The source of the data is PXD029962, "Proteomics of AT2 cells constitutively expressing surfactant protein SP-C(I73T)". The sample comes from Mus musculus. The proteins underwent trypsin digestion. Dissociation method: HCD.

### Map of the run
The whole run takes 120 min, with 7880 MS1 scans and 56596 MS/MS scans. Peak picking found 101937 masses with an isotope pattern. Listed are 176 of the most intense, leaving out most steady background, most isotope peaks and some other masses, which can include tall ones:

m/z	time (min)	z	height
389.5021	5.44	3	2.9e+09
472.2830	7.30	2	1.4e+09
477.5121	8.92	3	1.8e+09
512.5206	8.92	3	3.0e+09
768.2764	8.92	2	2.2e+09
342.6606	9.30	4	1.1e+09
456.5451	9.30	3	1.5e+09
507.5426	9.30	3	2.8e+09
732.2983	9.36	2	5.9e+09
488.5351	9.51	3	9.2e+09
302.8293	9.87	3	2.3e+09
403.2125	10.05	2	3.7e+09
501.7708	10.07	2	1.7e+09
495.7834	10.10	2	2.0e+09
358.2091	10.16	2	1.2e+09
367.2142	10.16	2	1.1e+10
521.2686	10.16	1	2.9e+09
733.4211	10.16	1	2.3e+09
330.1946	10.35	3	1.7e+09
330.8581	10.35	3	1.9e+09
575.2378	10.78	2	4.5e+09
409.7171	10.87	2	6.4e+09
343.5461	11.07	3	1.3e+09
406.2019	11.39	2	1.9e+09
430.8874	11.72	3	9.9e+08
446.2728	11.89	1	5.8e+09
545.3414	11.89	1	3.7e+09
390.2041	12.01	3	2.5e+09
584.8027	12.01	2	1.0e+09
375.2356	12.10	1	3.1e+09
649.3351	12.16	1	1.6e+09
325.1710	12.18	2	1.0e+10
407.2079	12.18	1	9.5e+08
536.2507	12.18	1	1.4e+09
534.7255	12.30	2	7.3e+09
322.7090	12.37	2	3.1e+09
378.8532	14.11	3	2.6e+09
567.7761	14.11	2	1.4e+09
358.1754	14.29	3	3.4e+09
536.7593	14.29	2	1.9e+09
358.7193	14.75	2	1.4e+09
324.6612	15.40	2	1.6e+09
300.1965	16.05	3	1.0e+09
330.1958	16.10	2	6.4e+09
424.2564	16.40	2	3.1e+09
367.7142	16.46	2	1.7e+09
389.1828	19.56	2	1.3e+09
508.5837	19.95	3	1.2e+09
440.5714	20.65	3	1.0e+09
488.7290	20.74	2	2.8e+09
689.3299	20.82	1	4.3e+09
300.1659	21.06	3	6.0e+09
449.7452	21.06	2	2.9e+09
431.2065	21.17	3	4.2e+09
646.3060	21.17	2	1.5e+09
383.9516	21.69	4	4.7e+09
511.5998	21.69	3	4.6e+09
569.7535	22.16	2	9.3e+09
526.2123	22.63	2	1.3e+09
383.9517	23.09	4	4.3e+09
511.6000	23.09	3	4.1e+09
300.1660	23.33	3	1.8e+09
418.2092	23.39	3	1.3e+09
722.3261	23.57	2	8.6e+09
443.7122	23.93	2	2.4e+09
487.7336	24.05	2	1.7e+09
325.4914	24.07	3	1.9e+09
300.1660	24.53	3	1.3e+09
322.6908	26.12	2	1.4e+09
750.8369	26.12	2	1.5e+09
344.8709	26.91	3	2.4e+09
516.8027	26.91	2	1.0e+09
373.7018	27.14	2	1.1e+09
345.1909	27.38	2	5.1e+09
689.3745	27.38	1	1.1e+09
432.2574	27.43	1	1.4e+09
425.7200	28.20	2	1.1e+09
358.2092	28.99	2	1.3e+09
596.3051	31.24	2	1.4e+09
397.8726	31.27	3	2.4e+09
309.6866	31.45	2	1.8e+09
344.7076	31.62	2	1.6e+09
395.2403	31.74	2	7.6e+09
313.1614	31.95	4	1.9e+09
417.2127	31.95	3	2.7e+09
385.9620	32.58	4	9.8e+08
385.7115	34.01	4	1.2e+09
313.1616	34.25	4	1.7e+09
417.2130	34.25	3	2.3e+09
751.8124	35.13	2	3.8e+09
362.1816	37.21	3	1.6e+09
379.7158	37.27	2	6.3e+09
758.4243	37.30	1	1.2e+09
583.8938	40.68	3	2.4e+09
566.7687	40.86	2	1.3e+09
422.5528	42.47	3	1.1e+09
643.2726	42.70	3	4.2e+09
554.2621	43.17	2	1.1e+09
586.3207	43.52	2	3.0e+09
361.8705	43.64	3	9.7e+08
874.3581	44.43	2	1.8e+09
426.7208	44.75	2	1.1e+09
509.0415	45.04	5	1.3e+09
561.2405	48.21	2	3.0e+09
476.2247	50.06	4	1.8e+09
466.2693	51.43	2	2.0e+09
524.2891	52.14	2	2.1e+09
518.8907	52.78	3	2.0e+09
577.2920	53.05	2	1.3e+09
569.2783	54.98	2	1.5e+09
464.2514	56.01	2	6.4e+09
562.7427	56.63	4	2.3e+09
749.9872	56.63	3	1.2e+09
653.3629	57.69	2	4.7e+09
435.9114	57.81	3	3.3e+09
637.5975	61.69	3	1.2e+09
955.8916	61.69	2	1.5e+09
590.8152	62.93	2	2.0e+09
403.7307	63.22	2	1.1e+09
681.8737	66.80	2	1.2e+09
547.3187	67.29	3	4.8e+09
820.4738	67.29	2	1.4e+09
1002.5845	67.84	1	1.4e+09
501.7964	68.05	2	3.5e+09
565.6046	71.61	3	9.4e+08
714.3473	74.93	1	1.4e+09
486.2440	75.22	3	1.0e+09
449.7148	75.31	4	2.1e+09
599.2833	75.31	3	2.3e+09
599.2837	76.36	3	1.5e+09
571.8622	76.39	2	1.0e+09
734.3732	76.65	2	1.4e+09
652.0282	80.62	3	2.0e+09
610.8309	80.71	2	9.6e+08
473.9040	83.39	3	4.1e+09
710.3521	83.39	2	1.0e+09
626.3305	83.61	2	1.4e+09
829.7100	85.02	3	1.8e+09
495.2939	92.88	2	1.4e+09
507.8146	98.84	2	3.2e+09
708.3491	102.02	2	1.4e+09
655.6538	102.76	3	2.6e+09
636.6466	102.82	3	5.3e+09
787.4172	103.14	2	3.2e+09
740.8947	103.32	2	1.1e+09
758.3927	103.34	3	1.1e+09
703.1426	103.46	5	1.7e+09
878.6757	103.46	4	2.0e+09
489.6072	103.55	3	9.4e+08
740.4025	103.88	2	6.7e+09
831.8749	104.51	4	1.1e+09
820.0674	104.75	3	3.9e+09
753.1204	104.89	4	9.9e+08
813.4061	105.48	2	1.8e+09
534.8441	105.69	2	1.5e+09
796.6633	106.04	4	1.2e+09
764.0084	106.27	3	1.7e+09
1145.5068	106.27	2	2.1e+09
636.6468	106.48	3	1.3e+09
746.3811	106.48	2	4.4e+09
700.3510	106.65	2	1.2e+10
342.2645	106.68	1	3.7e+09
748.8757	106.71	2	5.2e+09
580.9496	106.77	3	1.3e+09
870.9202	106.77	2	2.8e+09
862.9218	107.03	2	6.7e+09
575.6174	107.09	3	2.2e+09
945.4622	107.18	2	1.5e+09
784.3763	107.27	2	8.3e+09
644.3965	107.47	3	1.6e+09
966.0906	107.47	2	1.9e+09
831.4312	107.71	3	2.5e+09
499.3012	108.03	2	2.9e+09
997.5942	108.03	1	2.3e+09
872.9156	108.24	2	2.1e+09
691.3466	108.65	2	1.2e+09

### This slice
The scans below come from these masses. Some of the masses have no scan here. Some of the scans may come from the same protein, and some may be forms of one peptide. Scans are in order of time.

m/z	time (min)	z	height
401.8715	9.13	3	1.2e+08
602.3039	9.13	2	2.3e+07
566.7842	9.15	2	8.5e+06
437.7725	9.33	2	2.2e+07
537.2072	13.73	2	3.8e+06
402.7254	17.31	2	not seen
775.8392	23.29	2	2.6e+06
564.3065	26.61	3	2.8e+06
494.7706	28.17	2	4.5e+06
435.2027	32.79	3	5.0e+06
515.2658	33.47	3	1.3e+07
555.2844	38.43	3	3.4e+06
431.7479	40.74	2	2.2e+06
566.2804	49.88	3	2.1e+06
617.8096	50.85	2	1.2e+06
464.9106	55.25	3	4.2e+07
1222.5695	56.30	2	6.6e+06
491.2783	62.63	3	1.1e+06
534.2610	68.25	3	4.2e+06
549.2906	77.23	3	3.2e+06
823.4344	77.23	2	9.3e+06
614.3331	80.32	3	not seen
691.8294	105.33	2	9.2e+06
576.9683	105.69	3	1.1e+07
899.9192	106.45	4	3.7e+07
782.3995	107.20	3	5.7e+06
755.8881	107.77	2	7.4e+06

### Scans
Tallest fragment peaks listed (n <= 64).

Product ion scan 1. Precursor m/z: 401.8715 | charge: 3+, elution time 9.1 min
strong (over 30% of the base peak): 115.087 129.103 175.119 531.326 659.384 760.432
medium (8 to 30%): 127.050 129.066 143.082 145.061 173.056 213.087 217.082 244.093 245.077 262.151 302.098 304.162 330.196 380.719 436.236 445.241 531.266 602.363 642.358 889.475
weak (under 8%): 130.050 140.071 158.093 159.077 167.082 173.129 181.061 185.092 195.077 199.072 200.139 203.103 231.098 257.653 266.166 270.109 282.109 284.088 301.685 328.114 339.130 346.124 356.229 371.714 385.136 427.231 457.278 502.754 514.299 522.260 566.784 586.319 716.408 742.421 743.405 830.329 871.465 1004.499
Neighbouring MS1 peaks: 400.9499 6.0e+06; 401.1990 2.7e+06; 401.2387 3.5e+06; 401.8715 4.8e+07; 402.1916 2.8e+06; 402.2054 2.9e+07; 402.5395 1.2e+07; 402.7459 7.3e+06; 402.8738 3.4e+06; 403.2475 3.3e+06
Best match: AAGDETGAKVER (prob. 99%)
Identified fragments: 659.384 is y6; 115.087 is a2; 760.432 is y7; 175.119 is y1; 531.326 is y4; 173.056 is internal GD; 143.082 is b2; 602.363 is y5; 380.719 is y7 2+; 436.236 is y8-H2O 2+; 531.266 is y10 2+; 304.162 is y2; 889.475 is y8; 244.093 is internal AGD; 330.196 is y6 2+; 245.077 is internal DE; 302.098 is internal GDE; 145.061 is internal GD-CO; 445.241 is y8 2+; 217.082 is internal DE-CO; 213.087 is internal ET-H2O; 129.066 is internal AG; 642.358 is y6-NH3; 502.754 is y9 2+; 159.077 is internal TG; 871.465 is y8-H2O; 522.260 is y10-H2O 2+; 566.784 is y11 2+; 356.229 is internal GAKV; 158.093 is y1-NH3; 514.299 is y4-NH3; 231.098 is internal ET; 200.139 is internal AK; 284.088 is internal GDE-H2O; 742.421 is y7-H2O; 371.714 is y7-H2O 2+; 328.114 is internal DET-H2O; 743.405 is y7-NH3; 266.166 is y4 2+; 1004.499 is y9; 257.653 is y4-NH3 2+; 346.124 is internal DET; 301.685 is y5 2+; 203.103 is internal ET-CO

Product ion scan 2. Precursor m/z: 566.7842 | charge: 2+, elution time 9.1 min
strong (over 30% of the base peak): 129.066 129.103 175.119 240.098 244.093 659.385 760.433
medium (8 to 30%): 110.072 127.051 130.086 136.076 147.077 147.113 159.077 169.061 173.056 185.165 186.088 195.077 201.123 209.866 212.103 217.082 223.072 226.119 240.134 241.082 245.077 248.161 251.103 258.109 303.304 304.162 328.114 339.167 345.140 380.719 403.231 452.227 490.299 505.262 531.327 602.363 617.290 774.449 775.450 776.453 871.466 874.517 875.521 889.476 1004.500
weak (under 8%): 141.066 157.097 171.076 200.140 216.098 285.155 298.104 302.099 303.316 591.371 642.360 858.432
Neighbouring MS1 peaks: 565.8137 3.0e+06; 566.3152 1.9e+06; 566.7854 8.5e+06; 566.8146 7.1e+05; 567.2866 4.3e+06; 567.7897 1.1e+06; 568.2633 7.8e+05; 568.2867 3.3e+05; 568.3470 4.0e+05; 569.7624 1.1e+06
Compared with scan 1, this peptide measures about 71.04 Da lighter. Recurring here: that scan's y2, y4, y5, y6, y7, y7 2+, y8 and y9.
Best match: AGDETGAKVER (prob. 99%)
Identified fragments: 659.385 is y6; 175.119 is y1; 129.066 is b2; 760.433 is y7; 244.093 is b3; 531.327 is y4; 403.231 is y3; 304.162 is y2; 245.077 is internal DE; 602.363 is y5; 217.082 is internal DE-CO; 889.476 is y8; 1004.500 is y9; 871.466 is y8-H2O; 380.719 is y7 2+; 173.056 is internal GD; 159.077 is internal TG; 302.099 is internal GDE; 216.098 is a3; 642.360 is y6-NH3; 141.066 is internal TG-H2O; 200.140 is internal AK

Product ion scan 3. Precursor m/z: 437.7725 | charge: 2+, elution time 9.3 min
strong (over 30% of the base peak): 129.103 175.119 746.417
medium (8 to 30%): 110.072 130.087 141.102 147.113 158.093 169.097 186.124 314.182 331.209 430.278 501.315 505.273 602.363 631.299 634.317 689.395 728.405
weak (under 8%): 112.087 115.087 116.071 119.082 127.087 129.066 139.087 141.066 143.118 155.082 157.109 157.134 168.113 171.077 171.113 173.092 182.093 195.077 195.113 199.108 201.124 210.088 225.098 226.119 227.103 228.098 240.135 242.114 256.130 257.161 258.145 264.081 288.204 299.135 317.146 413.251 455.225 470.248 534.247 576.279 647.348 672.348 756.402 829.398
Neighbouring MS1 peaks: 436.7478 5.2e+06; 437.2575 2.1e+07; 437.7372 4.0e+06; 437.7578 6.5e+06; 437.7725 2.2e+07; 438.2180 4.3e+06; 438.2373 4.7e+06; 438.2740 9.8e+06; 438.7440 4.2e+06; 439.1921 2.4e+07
Best match: not identified

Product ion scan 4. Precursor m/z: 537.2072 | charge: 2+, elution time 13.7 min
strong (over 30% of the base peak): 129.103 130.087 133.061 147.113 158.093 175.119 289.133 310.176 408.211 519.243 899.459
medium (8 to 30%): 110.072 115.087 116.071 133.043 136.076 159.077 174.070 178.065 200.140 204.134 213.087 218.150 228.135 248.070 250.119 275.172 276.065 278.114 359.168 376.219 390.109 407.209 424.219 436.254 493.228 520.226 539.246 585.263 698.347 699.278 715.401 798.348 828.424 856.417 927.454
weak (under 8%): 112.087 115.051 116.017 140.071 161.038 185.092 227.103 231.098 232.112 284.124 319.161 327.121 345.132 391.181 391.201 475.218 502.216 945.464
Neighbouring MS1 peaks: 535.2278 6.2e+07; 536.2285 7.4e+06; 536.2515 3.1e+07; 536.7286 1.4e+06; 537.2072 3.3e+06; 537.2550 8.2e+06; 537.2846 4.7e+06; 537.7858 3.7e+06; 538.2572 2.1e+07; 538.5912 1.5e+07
Best match: DC[+57.0215]VC[+57.0215]DNYK (prob. 99%)
Identified fragments: 129.103 is y1-H2O; 147.113 is y1; 130.087 is y1-NH3; 310.176 is y2; 276.065 is b2; 699.278 is y5; 136.076 is imm. Y; 798.348 is y6; 133.043 is imm. C(cam); 424.219 is y3; 539.246 is y4; 248.070 is a2

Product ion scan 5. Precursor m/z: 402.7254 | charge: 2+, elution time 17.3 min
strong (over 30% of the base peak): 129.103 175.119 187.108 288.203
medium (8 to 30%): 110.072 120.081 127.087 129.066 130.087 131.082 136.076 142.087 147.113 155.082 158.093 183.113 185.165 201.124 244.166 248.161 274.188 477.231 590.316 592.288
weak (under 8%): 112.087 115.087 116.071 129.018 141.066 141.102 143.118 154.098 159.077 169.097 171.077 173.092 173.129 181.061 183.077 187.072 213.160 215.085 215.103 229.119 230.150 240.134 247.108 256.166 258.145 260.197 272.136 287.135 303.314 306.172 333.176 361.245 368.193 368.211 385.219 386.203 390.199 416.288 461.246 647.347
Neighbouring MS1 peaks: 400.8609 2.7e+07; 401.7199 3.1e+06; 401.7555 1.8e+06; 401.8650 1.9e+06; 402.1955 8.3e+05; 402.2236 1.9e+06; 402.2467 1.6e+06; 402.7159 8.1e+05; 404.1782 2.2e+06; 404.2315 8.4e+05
Best match: ASINMLR (prob. 55%); alternatively KAGEMLR (prob. 5%)
Identified fragments (top candidate): 175.119 is y1; 288.203 is y2; 158.093 is y1-NH3; 244.166 is a3; 131.082 is a2; 386.203 is b4; 159.077 is b2; 368.193 is b4-H2O; 141.066 is b2-H2O; 112.087 is imm. R-NH3

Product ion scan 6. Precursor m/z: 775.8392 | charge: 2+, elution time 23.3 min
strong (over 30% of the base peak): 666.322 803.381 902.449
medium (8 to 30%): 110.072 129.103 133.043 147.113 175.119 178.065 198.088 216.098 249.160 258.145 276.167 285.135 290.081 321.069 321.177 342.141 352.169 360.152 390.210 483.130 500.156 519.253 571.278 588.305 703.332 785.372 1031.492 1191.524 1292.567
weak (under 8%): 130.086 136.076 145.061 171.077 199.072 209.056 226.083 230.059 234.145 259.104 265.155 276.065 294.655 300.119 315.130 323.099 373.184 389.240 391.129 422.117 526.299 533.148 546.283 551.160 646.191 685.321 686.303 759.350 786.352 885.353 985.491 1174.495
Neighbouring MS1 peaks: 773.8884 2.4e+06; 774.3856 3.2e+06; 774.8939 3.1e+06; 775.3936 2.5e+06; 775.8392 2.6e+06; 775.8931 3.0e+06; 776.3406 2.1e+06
Best match: GSNTC[+57.0215]EVHFENTR (prob. 99%)
Identified fragments: 803.381 is y6; 666.322 is y5; 902.449 is y7; 1191.524 is y9; 519.253 is y4; 390.210 is y3; 1031.492 is y8; 133.043 is imm. C(cam); 110.072 is imm. H; 175.119 is y1; 360.152 is b4; 785.372 is y6-H2O; 342.141 is b4-H2O; 216.098 is internal NT; 198.088 is internal NT-H2O; 1292.567 is y10; 276.167 is y2; 290.081 is internal C[+57.0215]E; 285.135 is internal HF; 786.352 is y6-NH3; 391.129 is internal TC[+57.0215]E; 145.061 is b2; 885.353 is b8; 259.104 is b3; 1174.495 is y9-NH3; 373.184 is y3-NH3

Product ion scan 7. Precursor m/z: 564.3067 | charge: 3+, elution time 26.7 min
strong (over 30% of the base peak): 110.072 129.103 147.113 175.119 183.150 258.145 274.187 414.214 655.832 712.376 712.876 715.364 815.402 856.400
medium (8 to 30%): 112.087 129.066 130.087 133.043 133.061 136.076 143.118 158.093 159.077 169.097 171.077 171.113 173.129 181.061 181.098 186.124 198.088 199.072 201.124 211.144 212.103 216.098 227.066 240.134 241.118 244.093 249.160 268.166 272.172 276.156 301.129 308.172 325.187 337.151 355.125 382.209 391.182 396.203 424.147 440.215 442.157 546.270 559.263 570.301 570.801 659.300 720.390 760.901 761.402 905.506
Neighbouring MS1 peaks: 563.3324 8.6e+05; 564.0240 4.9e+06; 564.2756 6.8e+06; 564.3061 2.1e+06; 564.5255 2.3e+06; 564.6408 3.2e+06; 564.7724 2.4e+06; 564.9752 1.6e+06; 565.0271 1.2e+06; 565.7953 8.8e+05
Best match: VAPLGNPARPAAGQTDR (prob. 90%)
Identified fragments: 175.119 is y1; 655.832 is y13 2+; 712.876 is y14 2+ isotope; 815.402 is y8; 712.376 is y14 2+; 761.402 is y15 2+ isotope; 570.801 is y11 2+ isotope; 760.901 is y15 2+; 143.118 is a2; 570.301 is y11 2+; 158.093 is y1-NH3; 268.166 is b3; 240.134 is internal PAA; 382.209 is internal PLGN; 171.113 is b2; 112.087 is imm. R-NH3

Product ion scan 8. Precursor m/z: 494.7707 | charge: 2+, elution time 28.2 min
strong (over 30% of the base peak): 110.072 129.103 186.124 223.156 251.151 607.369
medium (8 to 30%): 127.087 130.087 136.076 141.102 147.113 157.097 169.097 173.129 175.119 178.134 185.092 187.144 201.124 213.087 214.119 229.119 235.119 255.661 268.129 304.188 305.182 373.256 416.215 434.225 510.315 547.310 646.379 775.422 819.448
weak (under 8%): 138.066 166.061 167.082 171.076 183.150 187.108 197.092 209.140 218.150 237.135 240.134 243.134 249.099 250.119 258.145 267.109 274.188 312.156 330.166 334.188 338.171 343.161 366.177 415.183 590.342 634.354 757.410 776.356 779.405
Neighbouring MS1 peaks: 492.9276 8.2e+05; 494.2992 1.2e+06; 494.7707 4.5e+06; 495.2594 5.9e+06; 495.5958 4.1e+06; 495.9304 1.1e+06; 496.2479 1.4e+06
Best match: NVEVIESAK (prob. 99%)
Identified fragments: 186.124 is a2; 129.103 is y1-H2O; 305.182 is y3; 147.113 is y1; 775.422 is y7; 547.310 is y5; 201.124 is y2-NH3; 434.225 is y4; 130.087 is y1-NH3; 646.379 is y6; 214.119 is b2; 416.215 is y4-H2O; 757.410 is y7-H2O; 218.150 is y2; 343.161 is b3; 197.092 is b2-NH3; 312.156 is internal IES-H2O; 330.166 is internal IES

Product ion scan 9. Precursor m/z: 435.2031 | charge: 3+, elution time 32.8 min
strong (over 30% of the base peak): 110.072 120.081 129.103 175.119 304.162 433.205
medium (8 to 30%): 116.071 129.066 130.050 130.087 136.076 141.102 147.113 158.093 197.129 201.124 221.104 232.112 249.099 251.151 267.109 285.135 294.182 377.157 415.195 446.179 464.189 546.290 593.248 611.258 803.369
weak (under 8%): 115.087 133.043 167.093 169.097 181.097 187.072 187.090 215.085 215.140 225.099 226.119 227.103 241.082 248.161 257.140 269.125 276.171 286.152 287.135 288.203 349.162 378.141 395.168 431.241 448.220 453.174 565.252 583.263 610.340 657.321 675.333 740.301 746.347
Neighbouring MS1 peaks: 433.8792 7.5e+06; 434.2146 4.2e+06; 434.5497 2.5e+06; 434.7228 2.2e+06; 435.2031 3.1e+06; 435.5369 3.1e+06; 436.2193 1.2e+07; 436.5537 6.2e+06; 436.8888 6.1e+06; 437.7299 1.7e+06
Best match: EQHSFELEER (prob. 98%)
Identified fragments: 120.081 is imm. F; 110.072 is imm. H; 175.119 is y1; 304.162 is y2; 433.205 is y3; 546.290 is y4; 464.189 is b4-H2O; 377.157 is b3-H2O; 415.195 is y3-H2O; 158.093 is y1-NH3; 611.258 is b5-H2O; 657.321 is y5-H2O; 740.301 is b6-H2O; 225.099 is internal HS; 378.141 is b3-NH3; 287.135 is y2-NH3; 675.333 is y5; 395.168 is b3; 286.152 is y2-H2O; 241.082 is b2-NH3

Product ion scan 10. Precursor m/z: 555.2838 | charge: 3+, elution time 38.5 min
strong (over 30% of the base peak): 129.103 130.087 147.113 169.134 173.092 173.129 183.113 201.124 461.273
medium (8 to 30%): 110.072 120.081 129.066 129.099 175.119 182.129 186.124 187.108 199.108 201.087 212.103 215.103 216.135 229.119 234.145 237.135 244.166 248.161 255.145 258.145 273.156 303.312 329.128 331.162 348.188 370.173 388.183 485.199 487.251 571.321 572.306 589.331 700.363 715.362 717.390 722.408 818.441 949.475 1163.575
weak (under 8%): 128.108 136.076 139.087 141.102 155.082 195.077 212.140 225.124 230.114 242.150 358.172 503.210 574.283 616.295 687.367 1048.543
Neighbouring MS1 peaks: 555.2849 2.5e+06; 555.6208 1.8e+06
Best match: LDSGKDVMTQQLNSK (prob. 99%)
Identified fragments: 129.103 is y1-H2O; 147.113 is y1; 461.273 is y4; 201.124 is a2; 130.087 is y1-NH3; 229.119 is b2; 348.188 is y3; 234.145 is y2; 818.441 is y7; 589.331 is y5; 255.145 is internal SGK-H2O; 572.306 is y5-NH3; 700.363 is y6-NH3; 388.183 is internal DSGK; 717.390 is y6; 1163.575 is y10; 949.475 is y8; 331.162 is y3-NH3; 273.156 is internal SGK; 571.321 is y5-H2O; 715.362 is b7; 216.135 is y2-H2O; 1048.543 is y9; 687.367 is a7; 358.172 is internal TQQ; 616.295 is b6

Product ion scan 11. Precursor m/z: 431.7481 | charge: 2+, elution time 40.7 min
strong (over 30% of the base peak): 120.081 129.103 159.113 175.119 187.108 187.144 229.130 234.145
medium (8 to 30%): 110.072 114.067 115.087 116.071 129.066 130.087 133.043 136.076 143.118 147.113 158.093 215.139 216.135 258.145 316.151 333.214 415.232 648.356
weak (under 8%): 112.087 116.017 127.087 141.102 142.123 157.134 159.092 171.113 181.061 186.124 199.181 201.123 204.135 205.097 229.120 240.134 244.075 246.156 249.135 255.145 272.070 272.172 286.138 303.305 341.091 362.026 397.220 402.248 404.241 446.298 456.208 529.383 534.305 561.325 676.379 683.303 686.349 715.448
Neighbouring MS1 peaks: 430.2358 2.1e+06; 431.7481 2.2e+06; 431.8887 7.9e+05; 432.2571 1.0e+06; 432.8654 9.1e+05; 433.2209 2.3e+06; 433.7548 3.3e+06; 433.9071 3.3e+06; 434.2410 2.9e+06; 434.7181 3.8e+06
Best match: TLSDIVSK (prob. 99%)
Identified fragments: 187.144 is a2; 129.103 is y1-H2O; 234.145 is y2; 147.113 is y1; 648.356 is y6; 130.087 is y1-NH3; 316.151 is internal LSD; 333.214 is y3; 216.135 is y2-H2O; 215.139 is b2; 446.298 is y4; 561.325 is y5

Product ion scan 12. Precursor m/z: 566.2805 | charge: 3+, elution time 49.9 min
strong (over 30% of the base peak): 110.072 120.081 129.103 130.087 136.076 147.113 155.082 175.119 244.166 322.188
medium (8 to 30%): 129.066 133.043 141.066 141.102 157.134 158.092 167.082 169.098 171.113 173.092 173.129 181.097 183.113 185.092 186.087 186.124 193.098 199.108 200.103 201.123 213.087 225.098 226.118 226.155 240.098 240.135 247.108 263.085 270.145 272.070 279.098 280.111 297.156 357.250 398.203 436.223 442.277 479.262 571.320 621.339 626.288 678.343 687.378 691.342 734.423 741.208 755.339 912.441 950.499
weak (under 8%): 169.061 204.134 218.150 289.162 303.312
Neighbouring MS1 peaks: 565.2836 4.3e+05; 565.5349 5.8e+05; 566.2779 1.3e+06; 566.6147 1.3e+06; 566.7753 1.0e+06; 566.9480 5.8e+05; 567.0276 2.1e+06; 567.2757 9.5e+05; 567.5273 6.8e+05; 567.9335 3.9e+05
Best match: TPAQYDASELK[+57.0215]ASMK (prob. 90%)
Identified fragments: 129.103 is y1-H2O; 147.113 is y1; 136.076 is imm. Y; 130.087 is y1-NH3; 171.113 is a2; 734.423 is y6; 297.156 is internal PAQ; 199.108 is b2; 621.339 is y5; 436.223 is y4; 181.097 is b2-H2O; 270.145 is b3; 398.203 is b4; 950.499 is y8

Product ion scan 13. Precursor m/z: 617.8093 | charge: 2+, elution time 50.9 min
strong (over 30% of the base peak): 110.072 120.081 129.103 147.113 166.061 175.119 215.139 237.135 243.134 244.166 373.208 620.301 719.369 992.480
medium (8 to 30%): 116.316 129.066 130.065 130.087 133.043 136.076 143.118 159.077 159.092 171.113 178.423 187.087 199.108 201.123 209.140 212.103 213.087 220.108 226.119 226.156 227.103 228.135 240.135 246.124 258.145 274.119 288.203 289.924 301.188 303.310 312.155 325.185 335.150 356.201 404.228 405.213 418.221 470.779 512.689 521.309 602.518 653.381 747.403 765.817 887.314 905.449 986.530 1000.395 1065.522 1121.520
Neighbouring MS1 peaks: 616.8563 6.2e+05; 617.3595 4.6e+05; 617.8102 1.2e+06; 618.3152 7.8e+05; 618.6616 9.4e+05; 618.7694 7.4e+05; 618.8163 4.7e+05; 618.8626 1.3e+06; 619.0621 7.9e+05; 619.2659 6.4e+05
Best match: IESWVSETQR (prob. 99%)
Identified fragments: 992.480 is y8; 175.119 is y1; 620.301 is y5; 719.369 is y6; 215.139 is a2; 243.134 is b2; 159.092 is imm. W; 404.228 is y3; 905.449 is y7; 312.155 is b3-H2O; 1121.520 is y9

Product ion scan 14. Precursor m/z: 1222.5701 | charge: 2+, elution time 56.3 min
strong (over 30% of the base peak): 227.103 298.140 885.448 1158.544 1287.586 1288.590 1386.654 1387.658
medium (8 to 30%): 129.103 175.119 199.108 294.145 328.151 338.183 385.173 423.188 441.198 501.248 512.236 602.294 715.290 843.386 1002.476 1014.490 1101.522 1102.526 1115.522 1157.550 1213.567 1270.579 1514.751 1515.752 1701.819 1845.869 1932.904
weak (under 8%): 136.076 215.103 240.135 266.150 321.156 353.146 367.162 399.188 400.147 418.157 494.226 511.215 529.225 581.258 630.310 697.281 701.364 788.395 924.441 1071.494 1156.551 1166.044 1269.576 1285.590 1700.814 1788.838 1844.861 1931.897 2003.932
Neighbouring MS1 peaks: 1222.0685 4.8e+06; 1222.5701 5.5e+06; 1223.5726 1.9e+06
Best match: not identified

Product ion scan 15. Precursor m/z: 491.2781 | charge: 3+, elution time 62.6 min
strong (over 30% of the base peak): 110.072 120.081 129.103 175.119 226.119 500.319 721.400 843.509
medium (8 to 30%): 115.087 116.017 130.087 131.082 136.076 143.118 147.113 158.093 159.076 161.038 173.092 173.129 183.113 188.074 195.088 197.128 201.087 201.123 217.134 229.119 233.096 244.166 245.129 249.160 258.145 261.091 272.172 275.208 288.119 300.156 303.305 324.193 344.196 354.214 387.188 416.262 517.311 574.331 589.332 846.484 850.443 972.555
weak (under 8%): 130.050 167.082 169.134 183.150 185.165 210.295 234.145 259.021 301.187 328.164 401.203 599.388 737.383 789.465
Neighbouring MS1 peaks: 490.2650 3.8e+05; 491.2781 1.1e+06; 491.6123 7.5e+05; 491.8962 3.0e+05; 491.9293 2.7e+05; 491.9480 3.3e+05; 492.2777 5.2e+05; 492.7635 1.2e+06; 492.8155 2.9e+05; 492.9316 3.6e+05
Best match: LSAEVEPFVPQKK (prob. 99%)
Identified fragments: 500.319 is y4; 129.103 is y1-H2O; 120.081 is imm. F; 843.509 is y7; 201.123 is b2; 288.119 is internal SAE; 354.214 is internal PQK; 275.208 is y2; 173.129 is a2; 183.113 is b2-H2O; 130.087 is y1-NH3; 147.113 is y1; 244.166 is a3; 344.196 is internal PFV; 300.156 is internal AEV; 972.555 is y8; 387.188 is internal SAEV; 599.388 is y5; 401.203 is b4
Probably co-isolated: MEFGTAGLR, charge 2, m/z 491.25; its peaks: 175.119 is y1; 261.091 is b2; 416.262 is y4; 517.311 is y5; 574.331 is y6; 721.400 is y7; 850.443 is y8

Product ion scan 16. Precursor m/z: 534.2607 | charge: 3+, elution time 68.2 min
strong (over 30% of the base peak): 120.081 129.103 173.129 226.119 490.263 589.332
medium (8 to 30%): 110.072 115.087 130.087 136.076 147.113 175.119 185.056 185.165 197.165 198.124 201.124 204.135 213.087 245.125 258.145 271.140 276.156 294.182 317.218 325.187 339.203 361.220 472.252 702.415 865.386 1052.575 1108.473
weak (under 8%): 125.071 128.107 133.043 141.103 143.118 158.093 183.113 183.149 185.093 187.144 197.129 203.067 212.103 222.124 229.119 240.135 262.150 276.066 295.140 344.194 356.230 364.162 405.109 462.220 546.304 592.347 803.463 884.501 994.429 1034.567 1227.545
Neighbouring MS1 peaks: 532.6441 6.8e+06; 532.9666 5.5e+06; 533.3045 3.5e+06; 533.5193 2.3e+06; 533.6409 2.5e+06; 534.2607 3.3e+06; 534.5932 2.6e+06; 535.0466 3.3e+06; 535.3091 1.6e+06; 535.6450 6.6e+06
Best match: unknown

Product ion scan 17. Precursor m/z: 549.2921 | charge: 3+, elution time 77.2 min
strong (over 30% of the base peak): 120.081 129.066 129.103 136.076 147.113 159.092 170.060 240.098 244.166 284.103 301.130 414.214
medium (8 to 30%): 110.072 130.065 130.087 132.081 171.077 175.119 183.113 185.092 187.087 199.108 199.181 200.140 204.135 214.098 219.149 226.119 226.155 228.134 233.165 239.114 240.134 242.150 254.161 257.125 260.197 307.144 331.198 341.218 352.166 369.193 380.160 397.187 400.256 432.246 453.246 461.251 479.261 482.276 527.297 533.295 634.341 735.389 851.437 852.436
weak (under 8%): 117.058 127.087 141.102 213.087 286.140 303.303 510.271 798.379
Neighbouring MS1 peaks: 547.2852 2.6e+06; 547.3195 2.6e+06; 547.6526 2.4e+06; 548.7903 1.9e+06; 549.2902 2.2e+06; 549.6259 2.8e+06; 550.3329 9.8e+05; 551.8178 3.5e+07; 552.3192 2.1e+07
Best match: WNLLQQQTTTTSPK (prob. 99%)
Identified fragments: 244.166 is y2; 129.103 is y1-H2O; 301.130 is b2; 159.092 is imm. W; 284.103 is b2-NH3; 414.214 is b3; 147.113 is y1; 130.087 is y1-NH3; 735.389 is y7; 226.155 is y2-H2O; 634.341 is y6; 331.198 is y3; 533.295 is y5; 341.218 is internal NLL; 432.246 is y4; 397.187 is b3-NH3; 527.297 is b4; 286.140 is internal TSP; 510.271 is b4-NH3

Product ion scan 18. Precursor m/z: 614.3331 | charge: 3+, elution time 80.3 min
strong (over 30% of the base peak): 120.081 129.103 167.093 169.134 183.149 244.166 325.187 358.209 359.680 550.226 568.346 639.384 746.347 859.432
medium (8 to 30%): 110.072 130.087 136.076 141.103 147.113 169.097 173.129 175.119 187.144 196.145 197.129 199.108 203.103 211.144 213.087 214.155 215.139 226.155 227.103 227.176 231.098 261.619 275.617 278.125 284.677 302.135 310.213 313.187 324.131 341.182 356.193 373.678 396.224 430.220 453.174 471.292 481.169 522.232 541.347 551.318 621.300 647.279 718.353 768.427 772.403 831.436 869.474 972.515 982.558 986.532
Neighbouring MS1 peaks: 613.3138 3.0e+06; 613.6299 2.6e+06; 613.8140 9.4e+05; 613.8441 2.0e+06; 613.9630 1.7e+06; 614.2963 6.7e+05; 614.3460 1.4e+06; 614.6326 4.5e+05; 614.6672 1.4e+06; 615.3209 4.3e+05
Best match: not identified

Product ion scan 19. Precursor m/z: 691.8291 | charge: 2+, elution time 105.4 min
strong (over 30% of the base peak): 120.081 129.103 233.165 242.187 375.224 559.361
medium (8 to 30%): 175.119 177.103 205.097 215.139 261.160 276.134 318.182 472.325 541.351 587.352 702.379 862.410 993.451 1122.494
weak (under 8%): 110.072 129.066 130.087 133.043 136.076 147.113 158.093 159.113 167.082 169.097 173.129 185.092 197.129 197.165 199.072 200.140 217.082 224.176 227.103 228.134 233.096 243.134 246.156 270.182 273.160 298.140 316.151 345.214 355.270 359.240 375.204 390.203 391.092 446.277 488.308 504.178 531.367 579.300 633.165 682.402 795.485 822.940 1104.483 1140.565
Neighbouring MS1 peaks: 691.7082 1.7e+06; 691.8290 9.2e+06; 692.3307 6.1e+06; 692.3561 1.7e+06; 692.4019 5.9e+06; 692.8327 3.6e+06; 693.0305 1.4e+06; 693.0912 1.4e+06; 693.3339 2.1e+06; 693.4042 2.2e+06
Best match: FLEMC[+57.0215]DDLLAR (prob. 99%)
Identified fragments: 120.081 is imm. F; 233.165 is a2; 1122.494 is y9; 993.451 is y8; 862.410 is y7; 261.160 is b2; 175.119 is y1; 472.325 is y4; 587.352 is y5; 702.379 is y6; 215.139 is internal LE-CO; 246.156 is y2; 243.134 is internal LE; 391.092 is internal C[+57.0215]DD; 390.203 is b3; 1104.483 is y9-H2O; 359.240 is y3; 133.043 is imm. C(cam); 158.093 is y1-NH3; 504.178 is internal C[+57.0215]DDL

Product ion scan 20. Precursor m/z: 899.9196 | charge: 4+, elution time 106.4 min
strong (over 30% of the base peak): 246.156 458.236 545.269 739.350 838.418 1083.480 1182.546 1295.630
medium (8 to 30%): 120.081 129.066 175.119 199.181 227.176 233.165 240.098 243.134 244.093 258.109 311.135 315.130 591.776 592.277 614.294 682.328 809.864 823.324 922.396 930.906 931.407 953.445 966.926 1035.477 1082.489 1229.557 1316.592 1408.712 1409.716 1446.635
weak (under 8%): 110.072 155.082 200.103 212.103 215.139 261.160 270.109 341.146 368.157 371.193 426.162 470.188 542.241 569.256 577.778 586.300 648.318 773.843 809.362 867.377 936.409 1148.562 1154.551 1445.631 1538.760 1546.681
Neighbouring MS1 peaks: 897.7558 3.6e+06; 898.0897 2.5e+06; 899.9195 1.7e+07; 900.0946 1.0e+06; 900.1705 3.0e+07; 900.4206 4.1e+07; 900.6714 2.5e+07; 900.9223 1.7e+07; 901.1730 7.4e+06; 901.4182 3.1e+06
Best match: FLSEHPGGEEVLLEQAGADATESFEDVGHSPDAR (prob. 99%)
Identified fragments: 246.156 is y2; 739.350 is y7; 1182.546 is b11; 545.269 is y5; 1083.480 is b10; 458.236 is y4; 1295.630 is b12; 838.418 is y8; 120.081 is imm. F; 240.098 is internal EQ-H2O; 1316.592 is y12; 953.445 is y9; 1082.489 is y10; 931.407 is y18 2+ isotope; 682.328 is y6; 243.134 is internal LE; 614.294 is b5; 233.165 is a2; 244.093 is internal GGE; 175.119 is y1; 129.066 is internal AG; 1229.557 is y11; 922.396 is y18-NH3 2+; 930.906 is y18 2+; 258.109 is internal EQ; 315.130 is internal AGAD; 199.181 is internal LL-CO; 227.176 is internal LL; 1409.716 is b13 isotope; 592.277 is b11 2+ isotope; 1408.712 is b13; 591.776 is b11 2+; 809.864 is y15 2+ isotope; 1446.635 is y13 isotope; 341.146 is internal PGGE; 586.300 is a5; 371.193 is internal LEQ; 110.072 is imm. H; 215.139 is internal LE-CO; 1445.631 is y13; 155.082 is internal PG; 261.160 is b2; 1154.551 is a11; 569.256 is internal PGGEEV; 200.103 is internal QA; 470.188 is internal PGGEE; 773.843 is y14 2+; 1546.681 is y14; 542.241 is b10 2+; 648.318 is b12 2+; 809.362 is y15 2+; 212.103 is internal PGG

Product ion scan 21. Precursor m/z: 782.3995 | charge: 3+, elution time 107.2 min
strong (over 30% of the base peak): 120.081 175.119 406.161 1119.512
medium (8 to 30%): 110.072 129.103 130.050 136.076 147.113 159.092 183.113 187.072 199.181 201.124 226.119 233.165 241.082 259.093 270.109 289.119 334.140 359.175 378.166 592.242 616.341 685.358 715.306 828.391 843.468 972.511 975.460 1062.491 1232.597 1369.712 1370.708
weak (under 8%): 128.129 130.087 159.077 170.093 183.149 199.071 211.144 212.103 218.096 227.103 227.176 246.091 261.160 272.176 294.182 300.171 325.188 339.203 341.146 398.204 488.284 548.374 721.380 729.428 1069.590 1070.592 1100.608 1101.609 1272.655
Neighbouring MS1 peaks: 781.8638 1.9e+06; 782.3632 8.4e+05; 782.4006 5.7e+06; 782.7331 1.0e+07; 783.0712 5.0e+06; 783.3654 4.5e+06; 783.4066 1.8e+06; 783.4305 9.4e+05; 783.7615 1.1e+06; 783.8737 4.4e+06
Best match: [+42.0106]-SEFWLISAPGDKENLQALER (prob. 99%)
Identified fragments: 120.081 is imm. F; 406.161 is b3; 175.119 is y1; 241.082 is b2-H2O; 159.092 is imm. W; 685.358 is y12 2+; 592.242 is b4; 130.050 is b1; 270.109 is internal PGD; 843.468 is y7; 972.511 is y8; 378.166 is a3; 1370.708 is y12 isotope; 183.113 is internal IS-H2O; 616.341 is y5; 259.093 is b2; 1369.712 is y12; 226.119 is internal APG; 199.181 is internal LI-CO; 201.124 is internal IS; 272.176 is internal WL-CO; 1272.655 is y11; 398.204 is internal PGDK; 159.077 is internal SA; 227.176 is internal LI; 300.171 is internal WL; 1101.609 is y9 isotope; 488.284 is y4; 341.146 is internal APGD; 1100.608 is y9; 729.428 is y6

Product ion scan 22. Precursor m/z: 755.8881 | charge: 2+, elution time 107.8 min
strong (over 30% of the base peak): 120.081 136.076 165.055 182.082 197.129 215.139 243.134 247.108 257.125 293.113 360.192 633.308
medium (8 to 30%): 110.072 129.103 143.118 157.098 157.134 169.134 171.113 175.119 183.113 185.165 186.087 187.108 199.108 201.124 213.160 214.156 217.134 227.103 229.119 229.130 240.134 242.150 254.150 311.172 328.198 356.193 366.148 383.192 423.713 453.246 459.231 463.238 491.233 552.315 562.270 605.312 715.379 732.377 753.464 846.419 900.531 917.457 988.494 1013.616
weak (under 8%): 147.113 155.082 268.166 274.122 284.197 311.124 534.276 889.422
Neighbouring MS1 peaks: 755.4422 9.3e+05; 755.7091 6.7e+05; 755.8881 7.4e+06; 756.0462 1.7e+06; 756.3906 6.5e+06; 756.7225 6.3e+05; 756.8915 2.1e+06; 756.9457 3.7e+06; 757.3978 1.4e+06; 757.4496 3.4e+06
Best match: VGAGAPVYMAAVLEY (prob. 99%)
Identified fragments: 293.113 is y2-H2O; 136.076 is imm. Y; 182.082 is y1; 633.308 is internal PVYMAA; 360.192 is internal PVY; 257.125 is internal GAGA; 562.270 is internal PVYMA; 715.379 is b8; 988.494 is b11; 129.103 is a2; 491.233 is internal PVYM; 846.419 is b9; 917.457 is b10; 328.198 is a5; 242.150 is internal AAV; 157.098 is b2; 356.193 is b5; 552.315 is b7; 186.087 is internal GAG; 453.246 is b6; 366.148 is internal YMA; 284.197 is internal AVL; 311.124 is y2; 274.122 is internal MAA; 268.166 is internal APV

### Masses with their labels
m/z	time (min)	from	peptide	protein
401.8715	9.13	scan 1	AAGDETGAKVER	Rps3a
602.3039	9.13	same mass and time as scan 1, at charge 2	AAGDETGAKVER	Rps3a
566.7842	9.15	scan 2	AGDETGAKVER	Rps3a
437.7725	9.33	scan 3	not assigned	-
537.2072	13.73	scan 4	DC[+57.0215]VC[+57.0215]DNYK	Epcam
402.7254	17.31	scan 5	ASINMLR (uncertain)	-
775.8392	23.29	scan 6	GSNTC[+57.0215]EVHFENTR	Acad9
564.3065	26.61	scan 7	VAPLGNPARPAAGQTDR	Atp6v1c2
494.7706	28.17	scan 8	NVEVIESAK	Ap3b1
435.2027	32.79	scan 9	EQHSFELEER	Atl3
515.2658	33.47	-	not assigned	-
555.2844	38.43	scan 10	LDSGKDVMTQQLNSK	Cep135
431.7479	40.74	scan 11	TLSDIVSK	Atp6v1c2
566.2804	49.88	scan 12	TPAQYDASELK[+57.0215]ASMK	Anxa2
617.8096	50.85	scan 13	IESWVSETQR	Secisbp2l
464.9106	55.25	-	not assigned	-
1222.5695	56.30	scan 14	not assigned	-
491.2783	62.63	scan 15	LSAEVEPFVPQKK	Secisbp2l
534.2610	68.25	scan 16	not assigned	-
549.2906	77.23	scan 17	WNLLQQQTTTTSPK	Krt4 (or a close relative), a contaminant
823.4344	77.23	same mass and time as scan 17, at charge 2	WNLLQQQTTTTSPK	Krt4 (or a close relative), a contaminant
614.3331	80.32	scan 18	not assigned	-
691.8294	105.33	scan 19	FLEMC[+57.0215]DDLLAR	Hspa4
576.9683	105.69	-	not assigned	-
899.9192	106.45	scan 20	FLSEHPGGEEVLLEQAGADATESFEDVGHSPDAR	Cyb5b
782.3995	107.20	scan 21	[+42.0106]-SEFWLISAPGDKENLQALER	Atp6v1c2
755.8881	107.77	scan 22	VGAGAPVYMAAVLEY	Hist2h2aa1 (or a close relative)

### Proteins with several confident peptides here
- Scans 1 and 2: 2 peptides of Small ribosomal subunit protein eS1 (Rps3a, P97351). These scans cover residues 241-252 of its 264 residues.
- Scans 7, 11 and 21: 3 peptides of V-type proton ATPase subunit C 2 (Atp6v1c2, Q99L60). These scans cover residues 2-21, 164-171 and 296-312 of its 427 residues.
- Scans 13 and 15: 2 peptides of Selenocysteine insertion sequence-binding protein 2-like (Secisbp2l, Q6A098). These scans cover residues 12-24 and 1009-1018 of its 1086 residues.